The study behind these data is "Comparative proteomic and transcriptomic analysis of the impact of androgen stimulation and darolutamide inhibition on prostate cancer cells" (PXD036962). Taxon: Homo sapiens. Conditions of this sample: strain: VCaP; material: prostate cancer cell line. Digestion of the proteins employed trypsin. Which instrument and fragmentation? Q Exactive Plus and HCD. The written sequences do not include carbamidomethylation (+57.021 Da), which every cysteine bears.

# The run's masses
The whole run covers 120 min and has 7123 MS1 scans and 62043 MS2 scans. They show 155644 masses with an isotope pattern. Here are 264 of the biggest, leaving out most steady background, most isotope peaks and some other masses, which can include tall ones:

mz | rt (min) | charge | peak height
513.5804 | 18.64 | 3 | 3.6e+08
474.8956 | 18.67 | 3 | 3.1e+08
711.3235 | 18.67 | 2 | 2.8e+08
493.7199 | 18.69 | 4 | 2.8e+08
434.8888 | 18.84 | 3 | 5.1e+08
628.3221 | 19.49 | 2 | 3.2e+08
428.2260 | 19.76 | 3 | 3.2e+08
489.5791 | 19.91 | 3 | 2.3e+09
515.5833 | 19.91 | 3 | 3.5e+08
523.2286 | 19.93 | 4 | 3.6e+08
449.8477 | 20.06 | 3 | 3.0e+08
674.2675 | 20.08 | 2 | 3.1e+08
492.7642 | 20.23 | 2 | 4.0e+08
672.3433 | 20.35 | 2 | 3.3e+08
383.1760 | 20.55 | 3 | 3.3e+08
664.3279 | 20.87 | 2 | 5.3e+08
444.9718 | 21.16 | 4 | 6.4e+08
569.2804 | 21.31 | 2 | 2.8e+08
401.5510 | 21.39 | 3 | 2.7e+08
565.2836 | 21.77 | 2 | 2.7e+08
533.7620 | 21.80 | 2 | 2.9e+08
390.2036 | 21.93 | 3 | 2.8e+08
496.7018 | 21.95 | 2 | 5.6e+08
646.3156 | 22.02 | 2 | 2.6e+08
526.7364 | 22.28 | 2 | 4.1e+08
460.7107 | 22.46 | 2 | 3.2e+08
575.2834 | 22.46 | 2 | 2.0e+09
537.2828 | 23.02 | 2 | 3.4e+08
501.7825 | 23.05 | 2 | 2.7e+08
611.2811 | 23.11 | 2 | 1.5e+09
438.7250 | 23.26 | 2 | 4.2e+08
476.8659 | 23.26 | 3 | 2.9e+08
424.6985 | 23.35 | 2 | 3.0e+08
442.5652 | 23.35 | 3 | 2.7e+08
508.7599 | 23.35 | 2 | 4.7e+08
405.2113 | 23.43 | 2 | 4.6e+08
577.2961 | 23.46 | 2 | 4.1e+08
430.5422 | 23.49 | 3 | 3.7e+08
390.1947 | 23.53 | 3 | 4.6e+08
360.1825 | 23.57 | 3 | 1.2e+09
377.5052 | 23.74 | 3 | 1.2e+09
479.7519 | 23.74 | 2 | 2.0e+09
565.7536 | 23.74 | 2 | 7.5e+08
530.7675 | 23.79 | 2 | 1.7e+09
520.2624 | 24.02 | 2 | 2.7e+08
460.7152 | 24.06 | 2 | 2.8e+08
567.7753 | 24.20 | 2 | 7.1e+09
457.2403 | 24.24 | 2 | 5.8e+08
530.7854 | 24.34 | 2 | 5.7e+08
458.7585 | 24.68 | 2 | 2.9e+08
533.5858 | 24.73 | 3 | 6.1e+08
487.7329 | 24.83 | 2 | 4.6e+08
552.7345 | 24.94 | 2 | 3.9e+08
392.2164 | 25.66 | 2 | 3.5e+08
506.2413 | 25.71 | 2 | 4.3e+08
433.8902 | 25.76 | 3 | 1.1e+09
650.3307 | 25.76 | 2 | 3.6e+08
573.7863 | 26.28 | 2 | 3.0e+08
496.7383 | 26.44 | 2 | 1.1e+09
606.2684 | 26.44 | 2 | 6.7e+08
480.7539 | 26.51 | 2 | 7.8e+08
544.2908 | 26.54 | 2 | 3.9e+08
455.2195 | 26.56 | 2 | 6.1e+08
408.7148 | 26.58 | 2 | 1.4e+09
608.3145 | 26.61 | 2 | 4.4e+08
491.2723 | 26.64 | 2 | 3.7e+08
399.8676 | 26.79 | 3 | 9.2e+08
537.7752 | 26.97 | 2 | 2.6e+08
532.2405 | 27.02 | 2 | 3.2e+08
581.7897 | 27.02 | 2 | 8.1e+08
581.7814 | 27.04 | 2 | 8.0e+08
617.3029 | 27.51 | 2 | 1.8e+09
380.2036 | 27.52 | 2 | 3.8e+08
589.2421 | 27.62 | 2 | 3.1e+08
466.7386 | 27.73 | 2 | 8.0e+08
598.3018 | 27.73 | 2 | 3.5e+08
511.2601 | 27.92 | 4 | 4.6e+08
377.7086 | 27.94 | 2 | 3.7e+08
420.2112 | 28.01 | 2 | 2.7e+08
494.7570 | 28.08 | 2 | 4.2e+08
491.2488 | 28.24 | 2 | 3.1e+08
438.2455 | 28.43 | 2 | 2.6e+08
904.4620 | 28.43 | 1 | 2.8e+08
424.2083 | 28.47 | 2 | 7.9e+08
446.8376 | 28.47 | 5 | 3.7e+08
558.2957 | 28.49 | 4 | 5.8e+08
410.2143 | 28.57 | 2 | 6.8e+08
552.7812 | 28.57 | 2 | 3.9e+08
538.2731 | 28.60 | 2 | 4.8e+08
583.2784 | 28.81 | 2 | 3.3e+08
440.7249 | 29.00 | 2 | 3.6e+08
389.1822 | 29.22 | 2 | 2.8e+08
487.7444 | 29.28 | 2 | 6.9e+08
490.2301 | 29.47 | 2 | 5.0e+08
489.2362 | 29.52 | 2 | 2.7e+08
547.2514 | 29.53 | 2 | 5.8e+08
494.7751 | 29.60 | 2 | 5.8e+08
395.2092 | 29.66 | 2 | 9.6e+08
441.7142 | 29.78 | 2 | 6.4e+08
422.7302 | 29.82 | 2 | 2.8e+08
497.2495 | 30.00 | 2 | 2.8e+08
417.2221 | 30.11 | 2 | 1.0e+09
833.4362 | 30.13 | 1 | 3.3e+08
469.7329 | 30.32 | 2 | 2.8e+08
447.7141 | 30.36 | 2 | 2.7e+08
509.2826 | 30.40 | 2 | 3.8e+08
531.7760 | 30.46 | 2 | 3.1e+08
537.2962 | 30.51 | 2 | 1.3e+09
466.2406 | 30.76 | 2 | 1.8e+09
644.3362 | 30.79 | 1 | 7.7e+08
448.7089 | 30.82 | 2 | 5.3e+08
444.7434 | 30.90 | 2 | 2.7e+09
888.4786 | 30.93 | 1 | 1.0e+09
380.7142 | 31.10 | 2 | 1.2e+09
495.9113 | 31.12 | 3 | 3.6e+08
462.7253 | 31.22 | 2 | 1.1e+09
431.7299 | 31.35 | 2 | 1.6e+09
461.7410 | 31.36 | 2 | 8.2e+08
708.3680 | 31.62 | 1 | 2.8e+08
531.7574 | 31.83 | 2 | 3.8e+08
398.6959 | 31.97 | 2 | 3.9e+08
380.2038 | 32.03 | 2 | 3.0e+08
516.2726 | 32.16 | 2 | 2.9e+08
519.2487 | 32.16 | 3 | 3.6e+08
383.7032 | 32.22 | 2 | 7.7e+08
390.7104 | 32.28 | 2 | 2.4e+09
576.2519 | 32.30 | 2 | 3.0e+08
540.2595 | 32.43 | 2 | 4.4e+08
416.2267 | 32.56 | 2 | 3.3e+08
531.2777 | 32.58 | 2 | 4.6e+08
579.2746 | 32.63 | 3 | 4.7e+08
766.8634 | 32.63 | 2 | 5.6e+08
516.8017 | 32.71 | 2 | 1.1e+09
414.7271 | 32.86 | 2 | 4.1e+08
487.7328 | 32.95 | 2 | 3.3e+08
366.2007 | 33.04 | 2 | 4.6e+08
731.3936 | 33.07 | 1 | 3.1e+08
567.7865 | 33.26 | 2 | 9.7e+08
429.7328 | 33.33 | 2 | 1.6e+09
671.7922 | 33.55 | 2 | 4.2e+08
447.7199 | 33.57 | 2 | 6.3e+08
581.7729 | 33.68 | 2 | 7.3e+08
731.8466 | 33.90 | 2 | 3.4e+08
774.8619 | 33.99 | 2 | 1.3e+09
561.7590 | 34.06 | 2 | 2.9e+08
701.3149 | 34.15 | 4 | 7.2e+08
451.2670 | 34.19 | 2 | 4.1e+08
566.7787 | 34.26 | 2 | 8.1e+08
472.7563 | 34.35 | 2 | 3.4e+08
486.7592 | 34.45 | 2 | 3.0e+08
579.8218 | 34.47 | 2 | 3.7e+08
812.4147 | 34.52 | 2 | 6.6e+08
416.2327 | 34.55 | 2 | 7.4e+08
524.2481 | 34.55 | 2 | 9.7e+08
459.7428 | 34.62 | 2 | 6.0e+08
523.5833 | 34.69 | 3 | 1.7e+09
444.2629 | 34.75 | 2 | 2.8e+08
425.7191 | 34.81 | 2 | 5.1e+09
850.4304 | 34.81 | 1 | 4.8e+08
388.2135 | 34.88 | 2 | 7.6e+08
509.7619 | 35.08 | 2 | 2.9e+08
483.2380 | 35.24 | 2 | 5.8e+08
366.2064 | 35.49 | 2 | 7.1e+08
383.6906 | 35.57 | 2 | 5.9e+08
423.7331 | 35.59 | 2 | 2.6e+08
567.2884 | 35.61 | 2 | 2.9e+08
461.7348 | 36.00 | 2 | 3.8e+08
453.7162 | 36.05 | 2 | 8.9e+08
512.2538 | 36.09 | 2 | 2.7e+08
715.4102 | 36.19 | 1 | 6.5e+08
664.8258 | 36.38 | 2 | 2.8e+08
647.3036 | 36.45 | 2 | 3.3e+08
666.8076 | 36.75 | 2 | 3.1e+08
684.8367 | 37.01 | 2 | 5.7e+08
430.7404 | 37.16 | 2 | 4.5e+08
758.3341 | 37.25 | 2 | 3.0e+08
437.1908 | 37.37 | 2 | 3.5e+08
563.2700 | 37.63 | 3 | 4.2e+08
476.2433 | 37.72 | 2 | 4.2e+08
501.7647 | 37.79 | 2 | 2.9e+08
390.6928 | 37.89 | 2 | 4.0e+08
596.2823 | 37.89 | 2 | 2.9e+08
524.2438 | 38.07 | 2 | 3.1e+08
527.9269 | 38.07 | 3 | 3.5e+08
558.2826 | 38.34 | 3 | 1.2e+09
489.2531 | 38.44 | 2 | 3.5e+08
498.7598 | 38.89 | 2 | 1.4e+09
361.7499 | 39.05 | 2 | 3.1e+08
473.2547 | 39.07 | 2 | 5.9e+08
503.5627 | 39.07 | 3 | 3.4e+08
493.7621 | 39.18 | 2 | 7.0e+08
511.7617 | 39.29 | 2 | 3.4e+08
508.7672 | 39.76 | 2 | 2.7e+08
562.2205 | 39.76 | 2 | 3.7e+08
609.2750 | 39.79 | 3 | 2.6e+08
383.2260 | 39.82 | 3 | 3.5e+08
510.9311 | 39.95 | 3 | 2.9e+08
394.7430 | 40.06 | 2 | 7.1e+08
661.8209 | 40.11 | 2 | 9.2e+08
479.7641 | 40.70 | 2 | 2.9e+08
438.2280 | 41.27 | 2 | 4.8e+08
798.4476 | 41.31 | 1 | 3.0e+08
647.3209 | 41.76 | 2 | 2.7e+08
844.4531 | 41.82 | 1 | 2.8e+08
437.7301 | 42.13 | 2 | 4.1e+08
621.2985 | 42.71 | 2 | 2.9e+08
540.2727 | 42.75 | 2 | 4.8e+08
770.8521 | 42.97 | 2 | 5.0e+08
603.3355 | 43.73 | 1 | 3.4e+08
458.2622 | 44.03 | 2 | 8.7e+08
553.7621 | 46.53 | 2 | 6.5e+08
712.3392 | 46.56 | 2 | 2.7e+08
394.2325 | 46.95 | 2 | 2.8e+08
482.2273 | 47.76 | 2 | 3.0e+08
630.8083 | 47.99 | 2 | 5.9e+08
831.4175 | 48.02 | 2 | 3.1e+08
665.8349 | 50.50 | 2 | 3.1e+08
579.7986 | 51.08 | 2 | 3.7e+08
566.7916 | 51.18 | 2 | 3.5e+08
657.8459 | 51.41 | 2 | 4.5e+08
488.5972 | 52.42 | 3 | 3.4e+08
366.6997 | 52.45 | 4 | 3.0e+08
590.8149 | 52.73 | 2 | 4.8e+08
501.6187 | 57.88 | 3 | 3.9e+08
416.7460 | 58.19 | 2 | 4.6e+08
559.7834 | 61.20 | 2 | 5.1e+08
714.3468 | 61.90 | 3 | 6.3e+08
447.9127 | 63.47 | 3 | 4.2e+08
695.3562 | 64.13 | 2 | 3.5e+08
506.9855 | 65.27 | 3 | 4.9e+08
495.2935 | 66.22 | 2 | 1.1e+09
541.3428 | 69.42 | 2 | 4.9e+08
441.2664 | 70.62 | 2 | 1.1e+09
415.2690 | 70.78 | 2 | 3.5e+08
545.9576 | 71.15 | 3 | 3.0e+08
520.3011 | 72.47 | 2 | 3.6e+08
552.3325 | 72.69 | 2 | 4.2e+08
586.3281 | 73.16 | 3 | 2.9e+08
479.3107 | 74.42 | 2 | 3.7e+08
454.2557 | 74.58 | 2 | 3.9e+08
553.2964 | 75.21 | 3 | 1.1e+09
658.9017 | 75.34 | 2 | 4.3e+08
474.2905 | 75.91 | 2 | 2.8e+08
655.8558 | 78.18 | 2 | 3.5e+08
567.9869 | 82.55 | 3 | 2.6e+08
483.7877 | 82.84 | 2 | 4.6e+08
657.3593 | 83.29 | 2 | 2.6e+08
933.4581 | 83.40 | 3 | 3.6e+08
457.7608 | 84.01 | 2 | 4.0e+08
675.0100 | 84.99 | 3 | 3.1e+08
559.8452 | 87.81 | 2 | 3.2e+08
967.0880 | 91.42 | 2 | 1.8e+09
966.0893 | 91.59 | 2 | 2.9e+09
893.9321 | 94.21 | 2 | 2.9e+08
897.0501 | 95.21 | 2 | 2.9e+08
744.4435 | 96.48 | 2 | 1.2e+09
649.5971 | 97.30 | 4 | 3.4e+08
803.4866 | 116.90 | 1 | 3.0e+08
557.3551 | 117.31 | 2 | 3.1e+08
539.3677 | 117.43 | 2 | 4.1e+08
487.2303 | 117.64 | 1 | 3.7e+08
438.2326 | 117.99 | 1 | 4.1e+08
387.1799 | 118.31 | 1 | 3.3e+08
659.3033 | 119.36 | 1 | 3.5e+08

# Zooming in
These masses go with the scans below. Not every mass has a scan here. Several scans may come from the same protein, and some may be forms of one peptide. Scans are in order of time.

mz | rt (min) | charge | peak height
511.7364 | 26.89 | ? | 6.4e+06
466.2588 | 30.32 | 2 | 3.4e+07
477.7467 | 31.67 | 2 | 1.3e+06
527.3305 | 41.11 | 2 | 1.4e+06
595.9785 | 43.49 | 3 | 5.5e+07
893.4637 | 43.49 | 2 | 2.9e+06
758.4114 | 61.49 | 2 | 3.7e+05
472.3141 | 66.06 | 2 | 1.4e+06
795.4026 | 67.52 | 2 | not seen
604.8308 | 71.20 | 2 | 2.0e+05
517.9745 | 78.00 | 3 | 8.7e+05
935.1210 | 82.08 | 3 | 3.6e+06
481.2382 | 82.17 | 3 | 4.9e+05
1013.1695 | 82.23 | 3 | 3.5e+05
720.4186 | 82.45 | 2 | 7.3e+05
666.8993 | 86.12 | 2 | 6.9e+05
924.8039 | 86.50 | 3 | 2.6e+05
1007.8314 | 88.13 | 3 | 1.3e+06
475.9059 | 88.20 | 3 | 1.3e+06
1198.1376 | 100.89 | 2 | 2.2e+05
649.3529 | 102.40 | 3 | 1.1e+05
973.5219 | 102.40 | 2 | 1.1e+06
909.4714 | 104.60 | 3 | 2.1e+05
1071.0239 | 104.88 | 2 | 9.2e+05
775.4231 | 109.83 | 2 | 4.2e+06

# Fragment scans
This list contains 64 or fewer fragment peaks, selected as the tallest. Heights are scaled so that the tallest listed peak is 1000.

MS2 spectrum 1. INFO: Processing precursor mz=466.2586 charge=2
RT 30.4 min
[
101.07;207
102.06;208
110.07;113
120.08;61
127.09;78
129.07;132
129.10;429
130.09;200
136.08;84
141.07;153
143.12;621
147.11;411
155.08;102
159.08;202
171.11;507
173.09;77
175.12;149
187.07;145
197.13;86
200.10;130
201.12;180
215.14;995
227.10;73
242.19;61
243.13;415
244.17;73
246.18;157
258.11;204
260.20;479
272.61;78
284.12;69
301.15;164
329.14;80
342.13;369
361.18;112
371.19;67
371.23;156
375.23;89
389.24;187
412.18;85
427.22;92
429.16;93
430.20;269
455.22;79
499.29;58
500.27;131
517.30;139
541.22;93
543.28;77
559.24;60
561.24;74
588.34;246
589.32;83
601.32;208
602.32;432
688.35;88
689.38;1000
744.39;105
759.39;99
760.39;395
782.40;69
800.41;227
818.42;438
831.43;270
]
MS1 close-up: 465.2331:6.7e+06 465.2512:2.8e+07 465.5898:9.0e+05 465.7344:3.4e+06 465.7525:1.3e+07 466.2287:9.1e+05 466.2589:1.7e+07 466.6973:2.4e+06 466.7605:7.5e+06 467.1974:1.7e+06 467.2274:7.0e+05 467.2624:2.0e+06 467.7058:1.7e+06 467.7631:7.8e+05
Fragment assignments: {"689.38": "y6", "215.14": "a2", "260.20": "y2", "818.42": "y7", "129.10": "y1-H2O", "243.13": "b2", "147.11": "y1", "588.34": "y5", "800.41": "y7-H2O", "102.06": "imm. E", "101.07": "imm. Q", "130.09": "y1-NH3", "389.24": "y3", "301.15": "internal-TAQ", "371.23": "y3-H2O", "517.30": "y4", "500.27": "y4-NH3", "329.14": "internal-AQE", "543.28": "b5", "371.19": "internal-QEL", "242.19": "y2-H2O", "499.29": "y4-H2O"}
Candidate sequences: {"IETAQELK": "99%"}
Source protein: Nucleoporin p58/p45 (NUP58, Q9BVL2)

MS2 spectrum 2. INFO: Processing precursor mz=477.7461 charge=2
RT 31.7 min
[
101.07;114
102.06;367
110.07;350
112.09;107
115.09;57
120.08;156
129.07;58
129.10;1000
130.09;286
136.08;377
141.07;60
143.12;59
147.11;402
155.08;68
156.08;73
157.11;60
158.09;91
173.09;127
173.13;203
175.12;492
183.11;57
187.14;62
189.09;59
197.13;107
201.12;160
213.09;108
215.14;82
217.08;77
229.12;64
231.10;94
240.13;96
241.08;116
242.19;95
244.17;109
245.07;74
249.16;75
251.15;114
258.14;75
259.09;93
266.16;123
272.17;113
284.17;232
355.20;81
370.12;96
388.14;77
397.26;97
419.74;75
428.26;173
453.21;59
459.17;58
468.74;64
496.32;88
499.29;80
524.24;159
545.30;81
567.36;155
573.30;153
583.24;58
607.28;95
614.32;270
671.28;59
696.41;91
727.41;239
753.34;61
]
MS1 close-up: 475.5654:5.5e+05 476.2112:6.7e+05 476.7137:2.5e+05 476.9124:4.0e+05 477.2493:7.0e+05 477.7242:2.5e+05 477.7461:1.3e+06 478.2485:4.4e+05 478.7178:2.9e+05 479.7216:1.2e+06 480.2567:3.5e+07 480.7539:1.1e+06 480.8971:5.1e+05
Fragment assignments: {"129.10": "y1-H2O", "147.11": "y1", "102.06": "imm. E", "110.07": "imm. H", "130.09": "y1-NH3", "284.17": "y2", "567.36": "y5", "266.16": "y2-H2O", "241.08": "b2-H2O", "397.26": "y3", "370.12": "b3-H2O", "231.10": "a2", "259.09": "b2", "696.41": "y6", "496.32": "y4", "388.14": "b3", "468.74": "prec-H2O++", "459.17": "b4"}
Candidate sequences: {"(fo)-ETEAVIHK": "75%", "ET(fo)EAVIHK": "10%"}
Positional isomers that this scan does not fully resolve.
Source protein: Dynein axonemal assembly factor 5 (DNAAF5, Q86Y56)

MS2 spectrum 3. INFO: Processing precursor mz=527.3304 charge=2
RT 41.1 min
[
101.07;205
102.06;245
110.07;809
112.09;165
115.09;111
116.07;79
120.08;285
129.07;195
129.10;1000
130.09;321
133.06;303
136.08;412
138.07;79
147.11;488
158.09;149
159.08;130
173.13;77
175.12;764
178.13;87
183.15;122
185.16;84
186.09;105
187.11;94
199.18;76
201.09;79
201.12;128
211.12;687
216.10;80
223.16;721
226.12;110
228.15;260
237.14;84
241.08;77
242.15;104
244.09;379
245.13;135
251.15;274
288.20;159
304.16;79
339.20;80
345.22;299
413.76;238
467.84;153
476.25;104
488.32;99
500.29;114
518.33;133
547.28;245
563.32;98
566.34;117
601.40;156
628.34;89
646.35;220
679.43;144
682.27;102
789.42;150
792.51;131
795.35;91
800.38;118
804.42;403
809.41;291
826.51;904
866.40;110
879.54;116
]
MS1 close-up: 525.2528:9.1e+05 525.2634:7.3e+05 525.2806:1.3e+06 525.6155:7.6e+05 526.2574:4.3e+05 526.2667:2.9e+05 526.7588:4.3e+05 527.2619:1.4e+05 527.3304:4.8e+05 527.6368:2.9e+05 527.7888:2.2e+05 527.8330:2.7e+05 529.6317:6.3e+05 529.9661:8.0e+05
Fragment assignments: {"826.51": "y7", "175.12": "y1", "211.12": "b2-NH3", "228.15": "b2", "413.76": "y7++", "101.07": "imm. Q", "112.09": "imm. R-NH3", "601.40": "y5", "158.09": "y1-NH3", "679.43": "b6", "245.13": "y2-NH3", "518.33": "prec-H2O++", "792.51": "b7", "566.34": "b5", "879.54": "b8", "488.32": "y4", "339.20": "internal-PQL"}
Candidate sequences: {"ARPQLILSR": "99%"}
Source protein: Polynucleotide 5'-hydroxyl-kinase NOL9 (NOL9, Q5SY16)

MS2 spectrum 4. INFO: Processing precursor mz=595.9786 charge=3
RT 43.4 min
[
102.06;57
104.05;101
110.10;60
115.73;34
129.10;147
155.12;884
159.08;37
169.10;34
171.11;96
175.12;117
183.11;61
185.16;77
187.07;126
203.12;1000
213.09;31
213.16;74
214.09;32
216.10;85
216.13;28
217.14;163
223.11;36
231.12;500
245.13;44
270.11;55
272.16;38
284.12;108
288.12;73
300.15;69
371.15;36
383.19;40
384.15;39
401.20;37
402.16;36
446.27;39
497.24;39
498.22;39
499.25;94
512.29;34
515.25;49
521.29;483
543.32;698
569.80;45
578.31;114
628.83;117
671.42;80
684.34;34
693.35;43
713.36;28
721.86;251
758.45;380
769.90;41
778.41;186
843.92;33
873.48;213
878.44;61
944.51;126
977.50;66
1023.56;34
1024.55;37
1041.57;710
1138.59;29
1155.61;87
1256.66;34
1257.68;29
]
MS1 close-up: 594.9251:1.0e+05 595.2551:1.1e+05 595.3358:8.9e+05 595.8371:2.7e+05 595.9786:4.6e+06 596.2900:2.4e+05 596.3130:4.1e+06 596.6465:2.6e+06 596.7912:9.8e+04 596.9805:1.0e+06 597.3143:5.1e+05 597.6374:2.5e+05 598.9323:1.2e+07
Fragment assignments: {"203.12": "a2", "1041.57": "y10", "543.32": "y5", "231.12": "b2", "521.29": "y10++", "758.45": "y7", "721.86": "y14++", "873.48": "y8", "778.41": "y15++", "217.14": "internal-ML-CO", "944.51": "y9", "187.07": "internal-GE", "628.83": "y12++", "175.12": "y1", "578.31": "y11++", "284.12": "internal-PAD", "104.05": "imm. M", "171.11": "internal-LG", "499.25": "internal-PADSK", "1155.61": "y11", "216.10": "internal-TN", "671.42": "y6", "288.12": "internal-GET", "300.15": "internal-LGE", "102.06": "imm. E", "270.11": "internal-GET-H2O", "569.80": "y11-NH3++", "245.13": "internal-ML", "693.35": "y13++", "769.90": "y15-NH3++", "446.27": "y4", "272.16": "y5++", "1024.55": "y10-NH3", "159.08": "internal-GT", "401.20": "internal-LGET", "402.16": "internal-GETN", "371.15": "internal-PADS", "512.29": "y10-H2O++", "684.34": "y13-H2O++", "1256.66": "y12", "1023.56": "y10-H2O", "169.10": "internal-PA", "843.92": "y16++", "1138.59": "y11-NH3", "216.13": "internal-SK", "713.36": "y14-NH3++"}
Candidate sequences: {"VMLGETNPADSKPGTIR": "99%"}
Source protein: Isoform 3 of Nucleoside diphosphate kinase B (NME2, P22392-2) (or a close relative)

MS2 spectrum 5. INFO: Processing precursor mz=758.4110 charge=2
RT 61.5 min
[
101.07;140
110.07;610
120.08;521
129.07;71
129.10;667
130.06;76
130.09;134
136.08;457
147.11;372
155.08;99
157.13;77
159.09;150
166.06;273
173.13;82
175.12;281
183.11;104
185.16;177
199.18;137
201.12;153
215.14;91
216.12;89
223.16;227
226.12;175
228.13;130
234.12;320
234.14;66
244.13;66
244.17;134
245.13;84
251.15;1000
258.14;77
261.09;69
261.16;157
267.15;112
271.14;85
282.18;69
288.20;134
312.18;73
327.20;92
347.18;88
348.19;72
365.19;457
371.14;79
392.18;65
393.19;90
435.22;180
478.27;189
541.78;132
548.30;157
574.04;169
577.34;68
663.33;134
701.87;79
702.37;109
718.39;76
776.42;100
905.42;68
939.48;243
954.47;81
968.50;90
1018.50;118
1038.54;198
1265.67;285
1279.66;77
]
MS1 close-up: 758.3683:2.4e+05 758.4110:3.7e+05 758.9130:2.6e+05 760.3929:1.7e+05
Fragment assignments: {"251.15": "b2", "129.10": "y1-H2O", "110.07": "imm. H", "136.08": "imm. Y", "365.19": "b3", "147.11": "y1", "1265.67": "y11", "939.48": "y8", "223.16": "a2", "1038.54": "y9", "478.27": "b4", "435.22": "y4", "261.16": "y2", "548.30": "y5", "201.12": "internal-LS", "663.33": "y6", "130.09": "y1-NH3", "228.13": "internal-NL", "183.11": "internal-LS-H2O", "776.42": "y7", "327.20": "internal-NLV", "968.50": "b8", "347.18": "b3-H2O", "173.13": "internal-LS-CO", "701.87": "y12++", "348.19": "y3", "577.34": "b5", "244.13": "y2-NH3", "392.18": "internal-YLD"}
Candidate sequences: {"LHNLVYLDLSSNK": "99%"}
Source protein: CCR4-NOT transcription complex subunit 6-like (CNOT6L, Q96LI5) (or a close relative)

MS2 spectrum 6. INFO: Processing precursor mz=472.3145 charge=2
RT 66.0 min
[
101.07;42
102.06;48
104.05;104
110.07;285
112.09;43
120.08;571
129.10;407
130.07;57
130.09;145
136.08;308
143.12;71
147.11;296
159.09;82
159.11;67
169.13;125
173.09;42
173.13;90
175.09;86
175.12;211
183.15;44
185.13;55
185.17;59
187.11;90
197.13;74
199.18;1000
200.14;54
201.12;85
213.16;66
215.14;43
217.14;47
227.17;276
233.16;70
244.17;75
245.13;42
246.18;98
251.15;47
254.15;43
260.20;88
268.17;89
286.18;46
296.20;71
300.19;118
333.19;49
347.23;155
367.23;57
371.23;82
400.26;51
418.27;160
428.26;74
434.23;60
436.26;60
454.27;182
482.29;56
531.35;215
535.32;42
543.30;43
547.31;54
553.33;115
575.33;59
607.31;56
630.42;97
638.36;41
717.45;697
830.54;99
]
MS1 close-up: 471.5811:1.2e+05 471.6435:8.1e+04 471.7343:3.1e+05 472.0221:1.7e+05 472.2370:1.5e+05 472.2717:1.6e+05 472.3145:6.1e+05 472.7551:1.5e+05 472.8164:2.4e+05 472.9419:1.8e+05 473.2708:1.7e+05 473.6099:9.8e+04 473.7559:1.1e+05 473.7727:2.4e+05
Fragment assignments: {"199.18": "a2", "717.45": "y7", "129.10": "y1-H2O", "147.11": "y1", "227.17": "b2", "531.35": "y5", "418.27": "y4", "347.23": "y3", "130.09": "y1-NH3", "300.19": "internal-LSV", "830.54": "y8", "246.18": "y2", "630.42": "y6", "187.11": "internal-SV", "268.17": "internal-LAT-H2O", "201.12": "y4-NH3++", "371.23": "internal-SVLA", "296.20": "b3-H2O", "159.11": "internal-SV-CO", "213.16": "internal-VL", "185.17": "internal-VL-CO", "185.13": "internal-LA", "400.26": "y4-H2O", "286.18": "internal-LAT", "173.09": "internal-AT"}
Candidate sequences: {"LLSVLATVK": "99%"}
Source protein: Glycosaminoglycan xylosylkinase (FAM20B, O75063)

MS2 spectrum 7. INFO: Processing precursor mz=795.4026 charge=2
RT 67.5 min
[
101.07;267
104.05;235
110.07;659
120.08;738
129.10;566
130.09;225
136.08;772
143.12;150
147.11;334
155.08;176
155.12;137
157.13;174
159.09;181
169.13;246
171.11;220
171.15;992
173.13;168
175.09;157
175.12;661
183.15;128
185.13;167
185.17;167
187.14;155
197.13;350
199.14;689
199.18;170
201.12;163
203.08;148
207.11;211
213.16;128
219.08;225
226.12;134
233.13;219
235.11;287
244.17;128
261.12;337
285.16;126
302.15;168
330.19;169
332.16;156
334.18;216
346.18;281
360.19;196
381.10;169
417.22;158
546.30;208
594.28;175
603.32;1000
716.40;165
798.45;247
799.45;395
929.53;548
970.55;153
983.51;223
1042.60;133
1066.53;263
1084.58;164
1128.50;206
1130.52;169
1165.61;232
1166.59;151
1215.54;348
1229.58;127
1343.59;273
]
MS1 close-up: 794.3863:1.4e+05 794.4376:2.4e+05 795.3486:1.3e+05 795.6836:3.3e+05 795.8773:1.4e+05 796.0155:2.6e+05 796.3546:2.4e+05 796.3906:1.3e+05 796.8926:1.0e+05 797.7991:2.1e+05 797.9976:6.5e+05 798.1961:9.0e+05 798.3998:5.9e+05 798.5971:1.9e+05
Fragment assignments: {"136.08": "imm. Y", "175.12": "y1", "261.12": "b2", "1066.53": "y10-CH4SO", "104.05": "imm. M", "983.51": "y9", "233.13": "a2", "360.19": "b3", "1130.52": "y10", "1229.58": "y11"}
Candidate sequences: {"YPVVM(ox)STYLGVMGR as its M+1 isotope": "30%", "another sequence or form": "70%"}
Source protein: Importin-11 (IPO11, Q9UI26), if the peptide is right

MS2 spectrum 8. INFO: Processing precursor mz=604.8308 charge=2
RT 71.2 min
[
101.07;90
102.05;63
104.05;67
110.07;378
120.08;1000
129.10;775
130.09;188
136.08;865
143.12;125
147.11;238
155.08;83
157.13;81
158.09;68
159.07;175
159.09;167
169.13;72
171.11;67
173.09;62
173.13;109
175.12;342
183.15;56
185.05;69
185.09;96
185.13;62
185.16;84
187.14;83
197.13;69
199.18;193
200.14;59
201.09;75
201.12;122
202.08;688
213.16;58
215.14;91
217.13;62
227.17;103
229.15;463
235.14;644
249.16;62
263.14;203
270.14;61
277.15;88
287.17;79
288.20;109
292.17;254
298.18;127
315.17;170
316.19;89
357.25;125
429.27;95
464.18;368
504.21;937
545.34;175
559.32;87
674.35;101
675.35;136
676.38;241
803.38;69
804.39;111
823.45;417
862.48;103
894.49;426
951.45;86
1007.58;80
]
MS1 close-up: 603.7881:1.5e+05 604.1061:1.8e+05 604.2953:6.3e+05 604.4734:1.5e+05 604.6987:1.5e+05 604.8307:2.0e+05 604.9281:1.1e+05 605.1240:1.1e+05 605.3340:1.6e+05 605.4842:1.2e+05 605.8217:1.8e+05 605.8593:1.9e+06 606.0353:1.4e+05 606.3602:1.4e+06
Fragment assignments: {"120.08": "imm. F", "202.08": "b2", "894.49": "y8", "823.45": "y7", "175.12": "y1", "676.38": "y6", "545.34": "y5", "315.17": "b3", "287.17": "a3", "185.05": "b2-NH3", "158.09": "y1-NH3", "104.05": "imm. M"}
Candidate sequences: {"SNIAFMGTLVR": "90%"}
Source protein: Calcium-transporting ATPase type 2C member 1 (ATP2C1, P98194)

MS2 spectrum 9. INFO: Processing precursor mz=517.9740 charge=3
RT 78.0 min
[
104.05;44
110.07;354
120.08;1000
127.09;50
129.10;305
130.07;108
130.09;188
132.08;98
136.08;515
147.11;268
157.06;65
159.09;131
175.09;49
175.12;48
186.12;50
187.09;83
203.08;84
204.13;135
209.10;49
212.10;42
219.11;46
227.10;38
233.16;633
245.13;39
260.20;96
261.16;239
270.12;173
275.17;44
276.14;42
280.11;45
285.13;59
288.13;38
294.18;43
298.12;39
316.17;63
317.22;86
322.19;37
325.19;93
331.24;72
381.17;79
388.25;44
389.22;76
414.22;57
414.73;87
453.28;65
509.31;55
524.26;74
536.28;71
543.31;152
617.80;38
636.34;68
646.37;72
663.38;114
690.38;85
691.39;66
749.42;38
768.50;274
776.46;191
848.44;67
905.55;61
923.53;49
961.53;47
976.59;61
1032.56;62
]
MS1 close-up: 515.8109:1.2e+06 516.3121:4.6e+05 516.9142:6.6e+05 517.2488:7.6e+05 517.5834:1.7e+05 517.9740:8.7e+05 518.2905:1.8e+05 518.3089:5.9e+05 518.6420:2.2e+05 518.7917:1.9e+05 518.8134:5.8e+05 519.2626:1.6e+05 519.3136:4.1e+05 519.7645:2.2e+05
Fragment assignments: {"120.08": "imm. F", "233.16": "a2", "110.07": "imm. H", "129.10": "y1-H2O", "768.50": "y7", "147.11": "y1", "261.16": "b2", "130.09": "y1-NH3", "260.20": "y2", "325.19": "internal-PNI", "203.08": "internal-AM", "331.24": "y3", "453.28": "y8++", "316.17": "internal-AML", "905.55": "y8", "976.59": "y9", "509.31": "internal-PNIIA", "209.10": "internal-AH", "175.09": "internal-AM-CO", "219.11": "internal-FA", "104.05": "imm. M", "212.10": "internal-PN", "245.13": "internal-ML", "322.19": "internal-LAH"}
Candidate sequences: {"LFAMLAHPNIIALK": "99%"}
Source protein: Mitogen-activated protein kinase kinase kinase 11 (MAP3K11, Q16584)
Probable second peptide in the scan: LFLFQIQK, charge 2, m/z 518.81; its peaks: y2 275.17, y3 388.25, y5 663.38, y6 776.46, y7 923.53

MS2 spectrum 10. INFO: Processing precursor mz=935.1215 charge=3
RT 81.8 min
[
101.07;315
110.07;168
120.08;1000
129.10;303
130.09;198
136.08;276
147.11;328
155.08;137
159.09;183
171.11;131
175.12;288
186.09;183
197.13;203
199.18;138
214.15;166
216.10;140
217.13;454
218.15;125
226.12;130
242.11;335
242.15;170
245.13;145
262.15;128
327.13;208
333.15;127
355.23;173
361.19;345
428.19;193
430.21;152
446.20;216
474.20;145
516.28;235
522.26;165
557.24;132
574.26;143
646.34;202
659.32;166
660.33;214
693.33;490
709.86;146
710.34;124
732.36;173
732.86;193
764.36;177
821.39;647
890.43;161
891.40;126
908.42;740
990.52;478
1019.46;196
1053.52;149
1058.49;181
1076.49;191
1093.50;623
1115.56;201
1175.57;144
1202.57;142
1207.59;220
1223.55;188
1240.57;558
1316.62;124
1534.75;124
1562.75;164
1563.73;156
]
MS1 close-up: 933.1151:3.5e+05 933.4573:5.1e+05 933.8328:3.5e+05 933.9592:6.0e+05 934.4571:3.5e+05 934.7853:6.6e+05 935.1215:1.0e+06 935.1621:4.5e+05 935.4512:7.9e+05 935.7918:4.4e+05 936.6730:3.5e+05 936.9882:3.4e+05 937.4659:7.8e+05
Fragment assignments: no ion series assigned
Candidate sequences: no peptide assigned

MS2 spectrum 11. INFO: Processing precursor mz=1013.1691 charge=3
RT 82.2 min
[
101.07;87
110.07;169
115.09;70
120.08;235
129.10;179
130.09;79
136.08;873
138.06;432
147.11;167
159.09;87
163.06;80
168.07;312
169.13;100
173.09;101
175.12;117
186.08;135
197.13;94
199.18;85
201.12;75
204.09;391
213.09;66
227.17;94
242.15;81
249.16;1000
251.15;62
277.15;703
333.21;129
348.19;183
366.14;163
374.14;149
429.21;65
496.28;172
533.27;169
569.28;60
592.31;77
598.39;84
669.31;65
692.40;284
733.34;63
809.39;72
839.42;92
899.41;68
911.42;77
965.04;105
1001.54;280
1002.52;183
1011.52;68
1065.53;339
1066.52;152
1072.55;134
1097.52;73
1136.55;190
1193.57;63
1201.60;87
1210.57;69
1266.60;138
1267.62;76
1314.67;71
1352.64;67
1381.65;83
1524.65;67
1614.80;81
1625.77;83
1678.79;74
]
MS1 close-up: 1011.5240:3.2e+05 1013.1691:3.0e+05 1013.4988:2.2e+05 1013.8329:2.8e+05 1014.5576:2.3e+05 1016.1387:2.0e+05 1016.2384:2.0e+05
Fragment assignments: {"249.16": "a2", "136.08": "imm. Y", "277.15": "b2", "1065.53": "y9", "692.40": "y6", "1001.54": "y9-CH4SO", "120.08": "imm. F", "1136.55": "y10", "348.19": "b3", "129.10": "y1-H2O", "496.28": "y4", "110.07": "imm. H", "533.27": "y9++", "147.11": "y1", "374.14": "internal-PEM(ox)", "1266.60": "y22++", "333.21": "y3", "173.09": "internal-AT", "169.13": "internal-PV-CO", "197.13": "internal-PV", "839.42": "y7", "159.09": "imm. W", "1201.60": "y11-CH4SO", "130.09": "y1-NH3", "1678.79": "y14", "251.15": "internal-LH"}
Candidate sequences: {"YLATGDFGGNLHIWNLEAPEM(ox)PVYSVK": "90%"}
Source protein: Dynein axonemal assembly factor 10 (DNAAF10, Q96MX6)

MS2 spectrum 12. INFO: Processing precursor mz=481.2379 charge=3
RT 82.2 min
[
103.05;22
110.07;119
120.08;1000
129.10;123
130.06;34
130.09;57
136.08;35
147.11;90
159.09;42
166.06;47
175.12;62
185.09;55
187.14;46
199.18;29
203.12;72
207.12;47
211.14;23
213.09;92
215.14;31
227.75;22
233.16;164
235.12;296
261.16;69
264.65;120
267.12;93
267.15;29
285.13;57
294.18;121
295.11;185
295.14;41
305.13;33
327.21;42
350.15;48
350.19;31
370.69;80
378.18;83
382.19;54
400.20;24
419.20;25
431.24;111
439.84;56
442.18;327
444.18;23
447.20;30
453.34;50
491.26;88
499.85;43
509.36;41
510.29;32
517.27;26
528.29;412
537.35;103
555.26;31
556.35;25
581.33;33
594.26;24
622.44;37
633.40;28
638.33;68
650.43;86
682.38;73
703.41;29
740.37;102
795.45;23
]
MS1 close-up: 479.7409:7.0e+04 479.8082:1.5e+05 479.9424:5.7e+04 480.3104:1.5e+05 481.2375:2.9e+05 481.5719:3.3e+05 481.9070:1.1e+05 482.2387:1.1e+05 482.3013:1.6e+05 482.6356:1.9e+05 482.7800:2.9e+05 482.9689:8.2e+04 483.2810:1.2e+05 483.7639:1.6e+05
Fragment assignments: {"120.08": "imm. F", "528.29": "y4", "442.18": "b3", "235.12": "internal-PH", "295.11": "b2", "233.16": "internal-FL-CO", "129.10": "y1-H2O", "294.18": "y2", "264.65": "y4++", "110.07": "imm. H", "431.24": "y3", "740.37": "y6", "267.12": "a2", "213.09": "internal-PD", "147.11": "y1", "491.26": "b4-CH4SO", "378.18": "b3-CH4SO", "370.69": "y6++", "261.16": "internal-FL", "638.33": "b5-CH4SO", "130.09": "y1-NH3", "285.13": "internal-HF", "185.09": "internal-PD-CO", "382.19": "internal-PHF", "350.15": "internal-DPH", "207.12": "internal-PH-CO", "295.14": "internal-FF", "555.26": "b4", "447.20": "internal-PDPH", "594.26": "internal-PDPHF"}
Candidate sequences: {"M(ox)FFLFPDPHFK": "99%"}
Source protein: tRNA (guanine-N(7)-)-methyltransferase (METTL1, Q9UBP6)

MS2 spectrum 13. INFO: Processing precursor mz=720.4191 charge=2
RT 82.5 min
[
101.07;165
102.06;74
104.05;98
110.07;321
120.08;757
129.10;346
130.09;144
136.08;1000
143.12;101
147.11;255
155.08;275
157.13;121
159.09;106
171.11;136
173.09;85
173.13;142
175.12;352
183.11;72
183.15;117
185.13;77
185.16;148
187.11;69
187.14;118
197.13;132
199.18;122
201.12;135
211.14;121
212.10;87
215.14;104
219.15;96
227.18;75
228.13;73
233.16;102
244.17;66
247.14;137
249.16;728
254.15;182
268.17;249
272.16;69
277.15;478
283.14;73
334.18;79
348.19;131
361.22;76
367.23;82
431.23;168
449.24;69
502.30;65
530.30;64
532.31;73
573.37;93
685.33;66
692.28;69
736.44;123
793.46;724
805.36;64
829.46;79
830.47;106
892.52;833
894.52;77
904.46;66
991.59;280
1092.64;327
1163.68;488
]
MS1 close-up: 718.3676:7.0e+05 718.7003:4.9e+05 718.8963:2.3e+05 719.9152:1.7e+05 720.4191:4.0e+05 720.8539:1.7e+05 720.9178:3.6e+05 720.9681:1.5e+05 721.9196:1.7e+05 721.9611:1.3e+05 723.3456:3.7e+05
Fragment assignments: {"136.08": "imm. Y", "892.52": "y8", "249.16": "a2", "793.46": "y7", "1163.68": "y11", "277.15": "b2", "175.12": "y1", "1092.64": "y10", "991.59": "y9", "155.08": "internal-AT-H2O", "254.15": "internal-ATV-H2O", "431.23": "b4-H2O", "173.13": "internal-TV-CO", "201.12": "internal-TV", "348.19": "b3", "736.44": "y6", "157.13": "internal-LA-CO", "573.37": "y5", "173.09": "internal-AT", "334.18": "internal-GYL", "185.13": "internal-LA", "361.22": "y3", "183.11": "internal-TV-H2O", "187.11": "internal-VS", "449.24": "b4", "272.16": "internal-ATV", "530.30": "b5-H2O"}
Candidate sequences: {"YLATVVGYLVVSR": "99%"}
Source protein: ATP-binding cassette sub-family D member 3 (ABCD3, P28288)

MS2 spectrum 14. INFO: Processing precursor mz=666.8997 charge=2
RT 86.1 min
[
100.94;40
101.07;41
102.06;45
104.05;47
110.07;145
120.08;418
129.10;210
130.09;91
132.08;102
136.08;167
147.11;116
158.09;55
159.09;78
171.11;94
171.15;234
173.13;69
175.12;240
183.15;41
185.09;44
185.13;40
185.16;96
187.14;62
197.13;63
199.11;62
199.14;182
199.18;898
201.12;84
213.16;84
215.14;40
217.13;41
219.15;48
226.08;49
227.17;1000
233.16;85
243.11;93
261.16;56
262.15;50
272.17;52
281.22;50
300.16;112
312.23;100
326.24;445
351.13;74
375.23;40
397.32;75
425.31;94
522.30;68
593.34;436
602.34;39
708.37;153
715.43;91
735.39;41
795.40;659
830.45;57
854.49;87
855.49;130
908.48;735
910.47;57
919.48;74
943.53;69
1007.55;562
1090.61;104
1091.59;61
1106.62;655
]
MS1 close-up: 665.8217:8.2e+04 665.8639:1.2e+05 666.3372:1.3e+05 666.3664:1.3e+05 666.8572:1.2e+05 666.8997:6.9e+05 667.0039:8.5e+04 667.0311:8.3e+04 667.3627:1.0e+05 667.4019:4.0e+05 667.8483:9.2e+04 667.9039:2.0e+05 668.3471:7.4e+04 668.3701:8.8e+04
Fragment assignments: {"227.17": "b2", "199.18": "a2", "908.48": "y8", "795.40": "y7", "1106.62": "y10", "1007.55": "y9", "326.24": "b3", "593.34": "y5", "120.08": "imm. F", "175.12": "y1", "171.15": "internal-VV-CO", "199.14": "internal-VV", "708.37": "y6", "312.23": "internal-IVV", "185.16": "internal-IV-CO", "425.31": "b4", "233.16": "internal-FL-CO", "201.12": "internal-LS", "213.16": "internal-IV", "397.32": "a4", "173.13": "internal-LS-CO", "522.30": "y4", "261.16": "internal-FL", "158.09": "y1-NH3", "262.15": "y2", "375.23": "y3"}
Candidate sequences: {"LIVVLSDAFLSR": "99%"}
Source protein: Single Ig IL-1-related receptor (SIGIRR, Q6IA17)

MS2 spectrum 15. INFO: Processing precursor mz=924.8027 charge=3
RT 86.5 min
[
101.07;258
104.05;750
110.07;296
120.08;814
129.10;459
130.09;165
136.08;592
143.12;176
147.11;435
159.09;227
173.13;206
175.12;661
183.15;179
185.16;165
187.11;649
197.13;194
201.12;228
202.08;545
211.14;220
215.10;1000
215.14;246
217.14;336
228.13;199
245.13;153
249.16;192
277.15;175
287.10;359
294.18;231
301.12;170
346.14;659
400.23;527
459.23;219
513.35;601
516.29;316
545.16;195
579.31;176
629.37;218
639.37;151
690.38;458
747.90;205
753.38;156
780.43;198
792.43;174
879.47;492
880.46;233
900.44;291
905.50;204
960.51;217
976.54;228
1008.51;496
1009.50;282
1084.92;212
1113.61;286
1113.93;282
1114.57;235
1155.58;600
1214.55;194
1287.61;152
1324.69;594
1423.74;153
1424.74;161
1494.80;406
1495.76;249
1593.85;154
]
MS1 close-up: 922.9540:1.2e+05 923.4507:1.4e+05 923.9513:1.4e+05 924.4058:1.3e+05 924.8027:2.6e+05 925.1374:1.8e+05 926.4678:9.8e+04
Fragment assignments: {"215.10": "b2", "120.08": "imm. F", "104.05": "imm. M", "346.14": "b3", "187.11": "a2", "1324.69": "y12", "136.08": "imm. Y", "129.10": "y1-H2O", "690.38": "y6", "147.11": "y1", "1494.80": "y14", "101.07": "imm. Q", "294.18": "y2", "976.54": "y9", "459.23": "b4", "747.90": "y14++", "905.50": "y8", "228.13": "internal-AVG", "277.15": "y2-NH3", "130.09": "y1-NH3", "1424.74": "y13 M+1", "1593.85": "y15", "1423.74": "y13"}
Candidate sequences: {"DVMLENYSNLVAVGYQASKPDALFK": "99%"}
Source protein: Zinc finger protein 350 (ZNF350, Q9GZX5)

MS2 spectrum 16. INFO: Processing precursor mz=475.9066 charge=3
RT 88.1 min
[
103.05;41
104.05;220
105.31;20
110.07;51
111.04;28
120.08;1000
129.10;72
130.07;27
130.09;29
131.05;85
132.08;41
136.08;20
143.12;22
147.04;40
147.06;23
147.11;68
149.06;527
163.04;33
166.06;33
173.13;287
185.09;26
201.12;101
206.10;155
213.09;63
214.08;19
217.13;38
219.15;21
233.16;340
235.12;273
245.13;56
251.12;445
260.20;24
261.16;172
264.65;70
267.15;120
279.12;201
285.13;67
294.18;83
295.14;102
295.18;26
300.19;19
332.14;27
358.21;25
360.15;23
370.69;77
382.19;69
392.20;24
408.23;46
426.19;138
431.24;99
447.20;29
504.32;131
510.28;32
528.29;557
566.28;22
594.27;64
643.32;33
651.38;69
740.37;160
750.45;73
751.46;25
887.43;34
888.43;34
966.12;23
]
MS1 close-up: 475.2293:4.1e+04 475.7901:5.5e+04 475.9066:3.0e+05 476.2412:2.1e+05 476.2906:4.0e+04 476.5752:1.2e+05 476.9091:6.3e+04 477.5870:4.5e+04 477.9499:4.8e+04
Against scan 12, the neutral mass is about 15.99 Da lighter. Shared peaks include scan 12's y1, y2, y3, y4, y4++, y6 and y6++. Shifted by that mass: that scan's b2 to 279.12, b3 to 426.19.
Fragment assignments: {"120.08": "imm. F", "528.29": "y4", "251.12": "a2", "233.16": "internal-FL-CO", "235.12": "internal-PH", "104.05": "imm. M", "279.12": "b2", "261.16": "internal-FL", "740.37": "y6", "426.19": "b3", "267.15": "internal-FF-CO", "295.14": "internal-FF", "431.24": "y3", "294.18": "y2", "370.69": "y6++", "129.10": "y1-H2O", "264.65": "y4++", "382.19": "internal-PHF", "147.11": "y1", "285.13": "internal-HF", "594.27": "internal-PDPHF", "213.09": "internal-PD", "245.13": "internal-FP", "110.07": "imm. H", "408.23": "internal-FFL", "217.13": "internal-FP-CO", "888.43": "y7 M+1", "887.43": "y7", "643.32": "y5", "510.28": "y4-H2O", "447.20": "internal-PDPH", "130.09": "y1-NH3", "185.09": "internal-PD-CO", "358.21": "internal-LFP", "360.15": "internal-FPD"}
Candidate sequences: {"MFFLFPDPHFK": "99%"}
Source protein: tRNA (guanine-N(7)-)-methyltransferase (METTL1, Q9UBP6)

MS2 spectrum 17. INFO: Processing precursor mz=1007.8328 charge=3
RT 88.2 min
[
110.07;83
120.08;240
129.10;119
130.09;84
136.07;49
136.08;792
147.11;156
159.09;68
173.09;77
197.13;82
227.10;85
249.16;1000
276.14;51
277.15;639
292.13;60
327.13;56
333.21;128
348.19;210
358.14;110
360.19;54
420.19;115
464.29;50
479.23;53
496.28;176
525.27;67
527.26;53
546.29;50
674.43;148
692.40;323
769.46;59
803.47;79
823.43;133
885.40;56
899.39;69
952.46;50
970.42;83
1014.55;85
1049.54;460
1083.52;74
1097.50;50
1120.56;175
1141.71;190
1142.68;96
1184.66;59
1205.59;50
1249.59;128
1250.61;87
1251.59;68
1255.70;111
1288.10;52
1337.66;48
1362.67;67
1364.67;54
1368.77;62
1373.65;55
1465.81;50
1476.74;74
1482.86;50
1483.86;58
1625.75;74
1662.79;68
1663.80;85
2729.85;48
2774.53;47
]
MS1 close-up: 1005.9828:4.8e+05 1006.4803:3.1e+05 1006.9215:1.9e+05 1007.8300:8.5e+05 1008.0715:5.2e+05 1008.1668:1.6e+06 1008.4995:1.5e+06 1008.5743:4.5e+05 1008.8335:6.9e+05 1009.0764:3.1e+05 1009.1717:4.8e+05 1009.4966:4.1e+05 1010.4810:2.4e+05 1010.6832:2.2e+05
Compared with scan 11, this peptide measures about 16.01 Da lighter. The peaks in common include scan 11's b2, b3, y1, y3, y4 and y6. Moved by the same mass, divided by the ion's charge: scan 11's y7 to 823.43, y9 to 1049.54, y9++ to 525.27, y10 to 1120.56, y14 to 1662.79.
Fragment assignments: {"249.16": "a2", "136.08": "imm. Y", "277.15": "b2", "1049.54": "y9", "692.40": "y6", "120.08": "imm. F", "348.19": "b3", "496.28": "y4", "1120.56": "y10", "147.11": "y1", "823.43": "y7", "333.21": "y3", "129.10": "y1-H2O", "358.14": "internal-PEM", "1663.80": "y14 M+1", "227.10": "internal-PE", "130.09": "y1-NH3", "110.07": "imm. H", "197.13": "internal-PV", "173.09": "internal-AT", "1476.74": "y13", "1662.79": "y14", "159.09": "imm. W", "1362.67": "y12", "525.27": "y9++", "360.19": "internal-PVY", "1364.67": "y25-NH3++", "546.29": "internal-PVYSV", "1337.66": "y24++"}
Candidate sequences: {"YLATGDFGGNLHIWNLEAPEMPVYSVK": "90%"}
Source protein: Dynein axonemal assembly factor 10 (DNAAF10, Q96MX6)

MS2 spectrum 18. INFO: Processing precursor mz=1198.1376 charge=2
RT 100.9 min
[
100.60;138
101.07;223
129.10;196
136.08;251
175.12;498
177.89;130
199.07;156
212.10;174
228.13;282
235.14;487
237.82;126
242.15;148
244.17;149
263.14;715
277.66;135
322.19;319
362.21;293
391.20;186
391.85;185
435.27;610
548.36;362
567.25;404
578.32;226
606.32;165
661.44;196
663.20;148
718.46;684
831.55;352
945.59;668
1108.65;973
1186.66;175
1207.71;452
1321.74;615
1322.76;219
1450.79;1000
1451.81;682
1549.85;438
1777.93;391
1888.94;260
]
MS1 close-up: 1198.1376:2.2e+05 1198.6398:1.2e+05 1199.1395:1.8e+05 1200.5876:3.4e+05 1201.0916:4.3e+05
Fragment assignments: {"1450.79": "y12", "1108.65": "y9", "263.14": "b2", "718.46": "y6", "945.59": "y8", "1321.74": "y11", "435.27": "y3", "175.12": "y1", "235.14": "a2", "1207.71": "y10", "1549.85": "y13", "1777.93": "y15", "548.36": "y4", "831.55": "y7", "322.19": "y2", "362.21": "b3", "228.13": "internal-VQ", "1888.94": "y16-NH3", "136.08": "imm. Y", "101.07": "imm. Q", "661.44": "y5"}
Candidate sequences: {"VYVQQNNVENVYNLGLIIFR": "99%"}
Source protein: Cullin-3 (CUL3, Q13618)

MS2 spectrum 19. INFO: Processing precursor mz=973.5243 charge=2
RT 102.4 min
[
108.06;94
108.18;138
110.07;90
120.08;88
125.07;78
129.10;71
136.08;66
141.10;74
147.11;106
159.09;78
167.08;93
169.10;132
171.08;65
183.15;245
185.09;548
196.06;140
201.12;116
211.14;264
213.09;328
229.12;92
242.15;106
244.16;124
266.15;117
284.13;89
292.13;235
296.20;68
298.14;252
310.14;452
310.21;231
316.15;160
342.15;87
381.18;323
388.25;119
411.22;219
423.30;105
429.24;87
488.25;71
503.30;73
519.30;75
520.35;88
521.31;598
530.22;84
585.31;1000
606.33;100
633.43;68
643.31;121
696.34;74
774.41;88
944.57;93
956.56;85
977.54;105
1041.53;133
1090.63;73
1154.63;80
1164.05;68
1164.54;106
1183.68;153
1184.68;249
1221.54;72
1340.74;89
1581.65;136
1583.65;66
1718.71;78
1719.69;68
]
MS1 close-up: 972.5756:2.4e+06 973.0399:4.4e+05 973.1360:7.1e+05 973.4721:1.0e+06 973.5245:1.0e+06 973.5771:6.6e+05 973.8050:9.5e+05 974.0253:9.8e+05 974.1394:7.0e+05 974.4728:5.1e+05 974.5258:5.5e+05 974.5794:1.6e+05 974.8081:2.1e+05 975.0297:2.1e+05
Fragment assignments: {"585.31": "y5", "521.31": "y5-CH4SO", "298.14": "b3-H2O", "411.22": "b4-H2O", "316.15": "b3", "1041.53": "y9", "244.16": "y2", "201.12": "a2", "147.11": "y1", "977.54": "y9-CH4SO", "229.12": "b2", "774.41": "b7-H2O", "429.24": "b4", "342.15": "internal-PPM(ox)", "1154.63": "y10", "696.34": "y6-NH3", "1090.63": "y10-CH4SO", "129.10": "y1-H2O", "488.25": "y4", "136.08": "imm. Y"}
Candidate sequences: {"DLSILSYLSQLQPPM(ox)PK": "99%"}
Source protein: Polynucleotide 5'-hydroxyl-kinase NOL9 (NOL9, Q5SY16)

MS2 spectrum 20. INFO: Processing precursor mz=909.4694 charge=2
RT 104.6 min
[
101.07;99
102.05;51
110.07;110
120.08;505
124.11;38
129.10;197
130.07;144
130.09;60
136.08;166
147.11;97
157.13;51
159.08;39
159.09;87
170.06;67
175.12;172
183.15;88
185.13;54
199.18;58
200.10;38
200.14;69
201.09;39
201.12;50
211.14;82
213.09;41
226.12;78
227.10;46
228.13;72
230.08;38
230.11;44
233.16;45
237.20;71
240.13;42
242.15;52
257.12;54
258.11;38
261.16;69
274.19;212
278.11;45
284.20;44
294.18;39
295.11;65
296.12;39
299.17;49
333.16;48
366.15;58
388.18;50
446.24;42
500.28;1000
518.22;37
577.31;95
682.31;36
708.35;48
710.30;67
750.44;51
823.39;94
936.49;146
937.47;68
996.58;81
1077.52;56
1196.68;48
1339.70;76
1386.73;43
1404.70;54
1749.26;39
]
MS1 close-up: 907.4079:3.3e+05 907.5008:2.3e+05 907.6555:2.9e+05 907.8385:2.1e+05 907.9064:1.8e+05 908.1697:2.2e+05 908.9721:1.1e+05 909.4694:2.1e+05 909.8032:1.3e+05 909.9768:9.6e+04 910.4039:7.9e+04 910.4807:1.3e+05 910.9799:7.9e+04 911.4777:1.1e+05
Fragment assignments: no ion series assigned
Candidate sequences: unknown

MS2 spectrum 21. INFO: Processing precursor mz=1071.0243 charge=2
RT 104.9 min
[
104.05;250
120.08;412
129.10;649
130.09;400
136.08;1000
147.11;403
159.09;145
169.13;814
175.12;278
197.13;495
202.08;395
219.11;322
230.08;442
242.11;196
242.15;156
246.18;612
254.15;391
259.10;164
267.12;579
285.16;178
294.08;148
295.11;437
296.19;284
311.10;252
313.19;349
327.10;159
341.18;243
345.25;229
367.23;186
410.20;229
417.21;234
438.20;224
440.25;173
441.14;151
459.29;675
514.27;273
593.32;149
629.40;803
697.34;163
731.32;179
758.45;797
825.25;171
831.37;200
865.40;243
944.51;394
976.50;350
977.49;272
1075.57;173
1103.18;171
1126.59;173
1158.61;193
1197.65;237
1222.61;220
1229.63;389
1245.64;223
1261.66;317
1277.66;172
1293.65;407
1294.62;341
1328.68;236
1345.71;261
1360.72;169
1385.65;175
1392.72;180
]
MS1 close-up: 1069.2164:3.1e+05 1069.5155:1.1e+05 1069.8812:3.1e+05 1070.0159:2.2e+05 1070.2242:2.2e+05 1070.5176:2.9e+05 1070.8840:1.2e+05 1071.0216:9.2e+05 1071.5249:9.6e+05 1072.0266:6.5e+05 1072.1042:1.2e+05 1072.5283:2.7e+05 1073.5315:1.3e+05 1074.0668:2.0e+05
Fragment assignments: {"136.08": "imm. Y", "629.40": "y6", "758.45": "y7", "459.29": "y4", "129.10": "y1-H2O", "246.18": "y2", "267.12": "a2", "295.11": "b2", "1293.65": "y11", "147.11": "y1", "130.09": "y1-NH3", "254.15": "internal-GPV", "976.50": "y8", "313.19": "internal-NVV", "296.19": "internal-PVV", "514.27": "internal-PVVAM(ox)", "104.05": "imm. M", "341.18": "internal-SGPV", "345.25": "y3", "1222.61": "y10", "831.37": "b8-NH3", "242.11": "internal-SGP", "1158.61": "y10-CH4SO", "367.23": "internal-PVVA", "1392.72": "y12", "731.32": "b7-H2O", "285.16": "internal-GLN", "1075.57": "y9", "259.10": "internal-NSG", "159.09": "imm. W"}
Candidate sequences: {"YMNSGPVVAM(ox)VW(diox)EGLNVVK": "90%"}
Source protein: Isoform 3 of Nucleoside diphosphate kinase B (NME2, P22392-2) (or a close relative)

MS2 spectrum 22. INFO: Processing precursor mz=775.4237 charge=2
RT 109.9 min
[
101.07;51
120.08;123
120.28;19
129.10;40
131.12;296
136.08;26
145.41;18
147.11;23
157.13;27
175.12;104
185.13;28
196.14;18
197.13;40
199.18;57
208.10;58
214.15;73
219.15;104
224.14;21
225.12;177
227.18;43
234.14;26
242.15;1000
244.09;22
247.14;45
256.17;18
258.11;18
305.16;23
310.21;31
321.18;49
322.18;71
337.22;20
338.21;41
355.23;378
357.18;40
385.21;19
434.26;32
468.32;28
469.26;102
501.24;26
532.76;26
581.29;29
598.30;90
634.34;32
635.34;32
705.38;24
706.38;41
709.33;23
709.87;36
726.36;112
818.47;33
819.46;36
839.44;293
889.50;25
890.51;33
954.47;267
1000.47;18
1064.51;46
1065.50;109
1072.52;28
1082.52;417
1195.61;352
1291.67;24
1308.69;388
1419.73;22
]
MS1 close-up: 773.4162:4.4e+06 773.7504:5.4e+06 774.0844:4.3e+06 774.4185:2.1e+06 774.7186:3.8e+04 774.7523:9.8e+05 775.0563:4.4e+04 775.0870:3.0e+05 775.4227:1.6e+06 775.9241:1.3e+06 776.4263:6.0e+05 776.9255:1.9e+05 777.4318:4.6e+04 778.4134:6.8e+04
Fragment assignments: {"242.15": "b2", "1082.52": "y8", "1308.69": "y10", "355.23": "b3", "1195.61": "y9", "839.44": "y6", "954.47": "y7", "225.12": "b2-NH3", "120.08": "imm. F", "726.36": "y5", "1065.50": "y8-NH3", "175.12": "y1", "469.26": "y3", "598.30": "y4", "214.15": "a2", "322.18": "y2", "199.18": "internal-LL-CO", "101.07": "imm. Q", "1064.51": "y8-H2O", "227.18": "internal-LL", "338.21": "b3-NH3", "357.18": "internal-LQD", "709.87": "y11-H2O++", "468.32": "b4", "532.76": "y8-H2O++", "1291.67": "y10-NH3", "709.33": "y5-NH3", "305.16": "y2-NH3", "244.09": "internal-QD", "1419.73": "y11-NH3", "224.14": "b2-H2O", "337.22": "b3-H2O", "258.11": "internal-QE"}
Candidate sequences: {"LQLLQDLQEFFR": "99%"}
Source protein: SLIT-ROBO Rho GTPase-activating protein 3 (SRGAP3, O43295)

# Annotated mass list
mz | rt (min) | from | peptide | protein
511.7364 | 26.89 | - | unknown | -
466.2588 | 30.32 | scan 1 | IETAQELK | NUP58
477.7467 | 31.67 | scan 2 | (fo)-ETEAVIHK (site uncertain) | DNAAF5
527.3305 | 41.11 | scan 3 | ARPQLILSR | NOL9
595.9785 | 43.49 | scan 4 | VMLGETNPADSKPGTIR | NME2 (or a close relative)
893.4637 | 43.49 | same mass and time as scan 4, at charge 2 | VMLGETNPADSKPGTIR | NME2 (or a close relative)
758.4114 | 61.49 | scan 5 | LHNLVYLDLSSNK | CNOT6L (or a close relative)
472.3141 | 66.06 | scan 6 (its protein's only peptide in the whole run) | LLSVLATVK | FAM20B (rests on one peptide)
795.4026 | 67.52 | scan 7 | YPVVM(ox)STYLGVMGR as its M+1 isotope (only a guess) | IPO11, if the peptide is right
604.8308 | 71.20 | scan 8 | SNIAFMGTLVR | ATP2C1
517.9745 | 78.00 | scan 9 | LFAMLAHPNIIALK | MAP3K11
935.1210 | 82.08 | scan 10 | unknown | -
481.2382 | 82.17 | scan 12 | M(ox)FFLFPDPHFK | METTL1
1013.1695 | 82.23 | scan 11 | YLATGDFGGNLHIWNLEAPEM(ox)PVYSVK | DNAAF10
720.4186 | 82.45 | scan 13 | YLATVVGYLVVSR | ABCD3
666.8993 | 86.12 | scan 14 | LIVVLSDAFLSR | SIGIRR
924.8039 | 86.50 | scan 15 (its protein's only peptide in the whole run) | DVMLENYSNLVAVGYQASKPDALFK | ZNF350 (rests on one peptide)
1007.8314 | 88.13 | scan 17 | YLATGDFGGNLHIWNLEAPEMPVYSVK | DNAAF10
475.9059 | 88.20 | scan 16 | MFFLFPDPHFK | METTL1
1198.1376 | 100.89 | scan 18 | VYVQQNNVENVYNLGLIIFR | CUL3
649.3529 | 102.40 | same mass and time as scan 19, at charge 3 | DLSILSYLSQLQPPM(ox)PK | NOL9
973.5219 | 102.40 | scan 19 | DLSILSYLSQLQPPM(ox)PK | NOL9
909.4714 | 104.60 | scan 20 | unknown | -
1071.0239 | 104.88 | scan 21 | YMNSGPVVAM(ox)VW(diox)EGLNVVK | NME2 (or a close relative)
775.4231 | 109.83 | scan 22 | LQLLQDLQEFFR | SRGAP3

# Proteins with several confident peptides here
- Scans 3 and 19: 2 peptides of Polynucleotide 5'-hydroxyl-kinase NOL9 (NOL9, Q5SY16). These scans cover residues 23-31 and 521-537 of its 702 residues.
- Scans 4 and 21: 2 peptides of Isoform 3 of Nucleoside diphosphate kinase B (NME2, P22392-2). These scans cover residues 89-105 and 182-200 of its 267 residues. Each could also come from a close relative.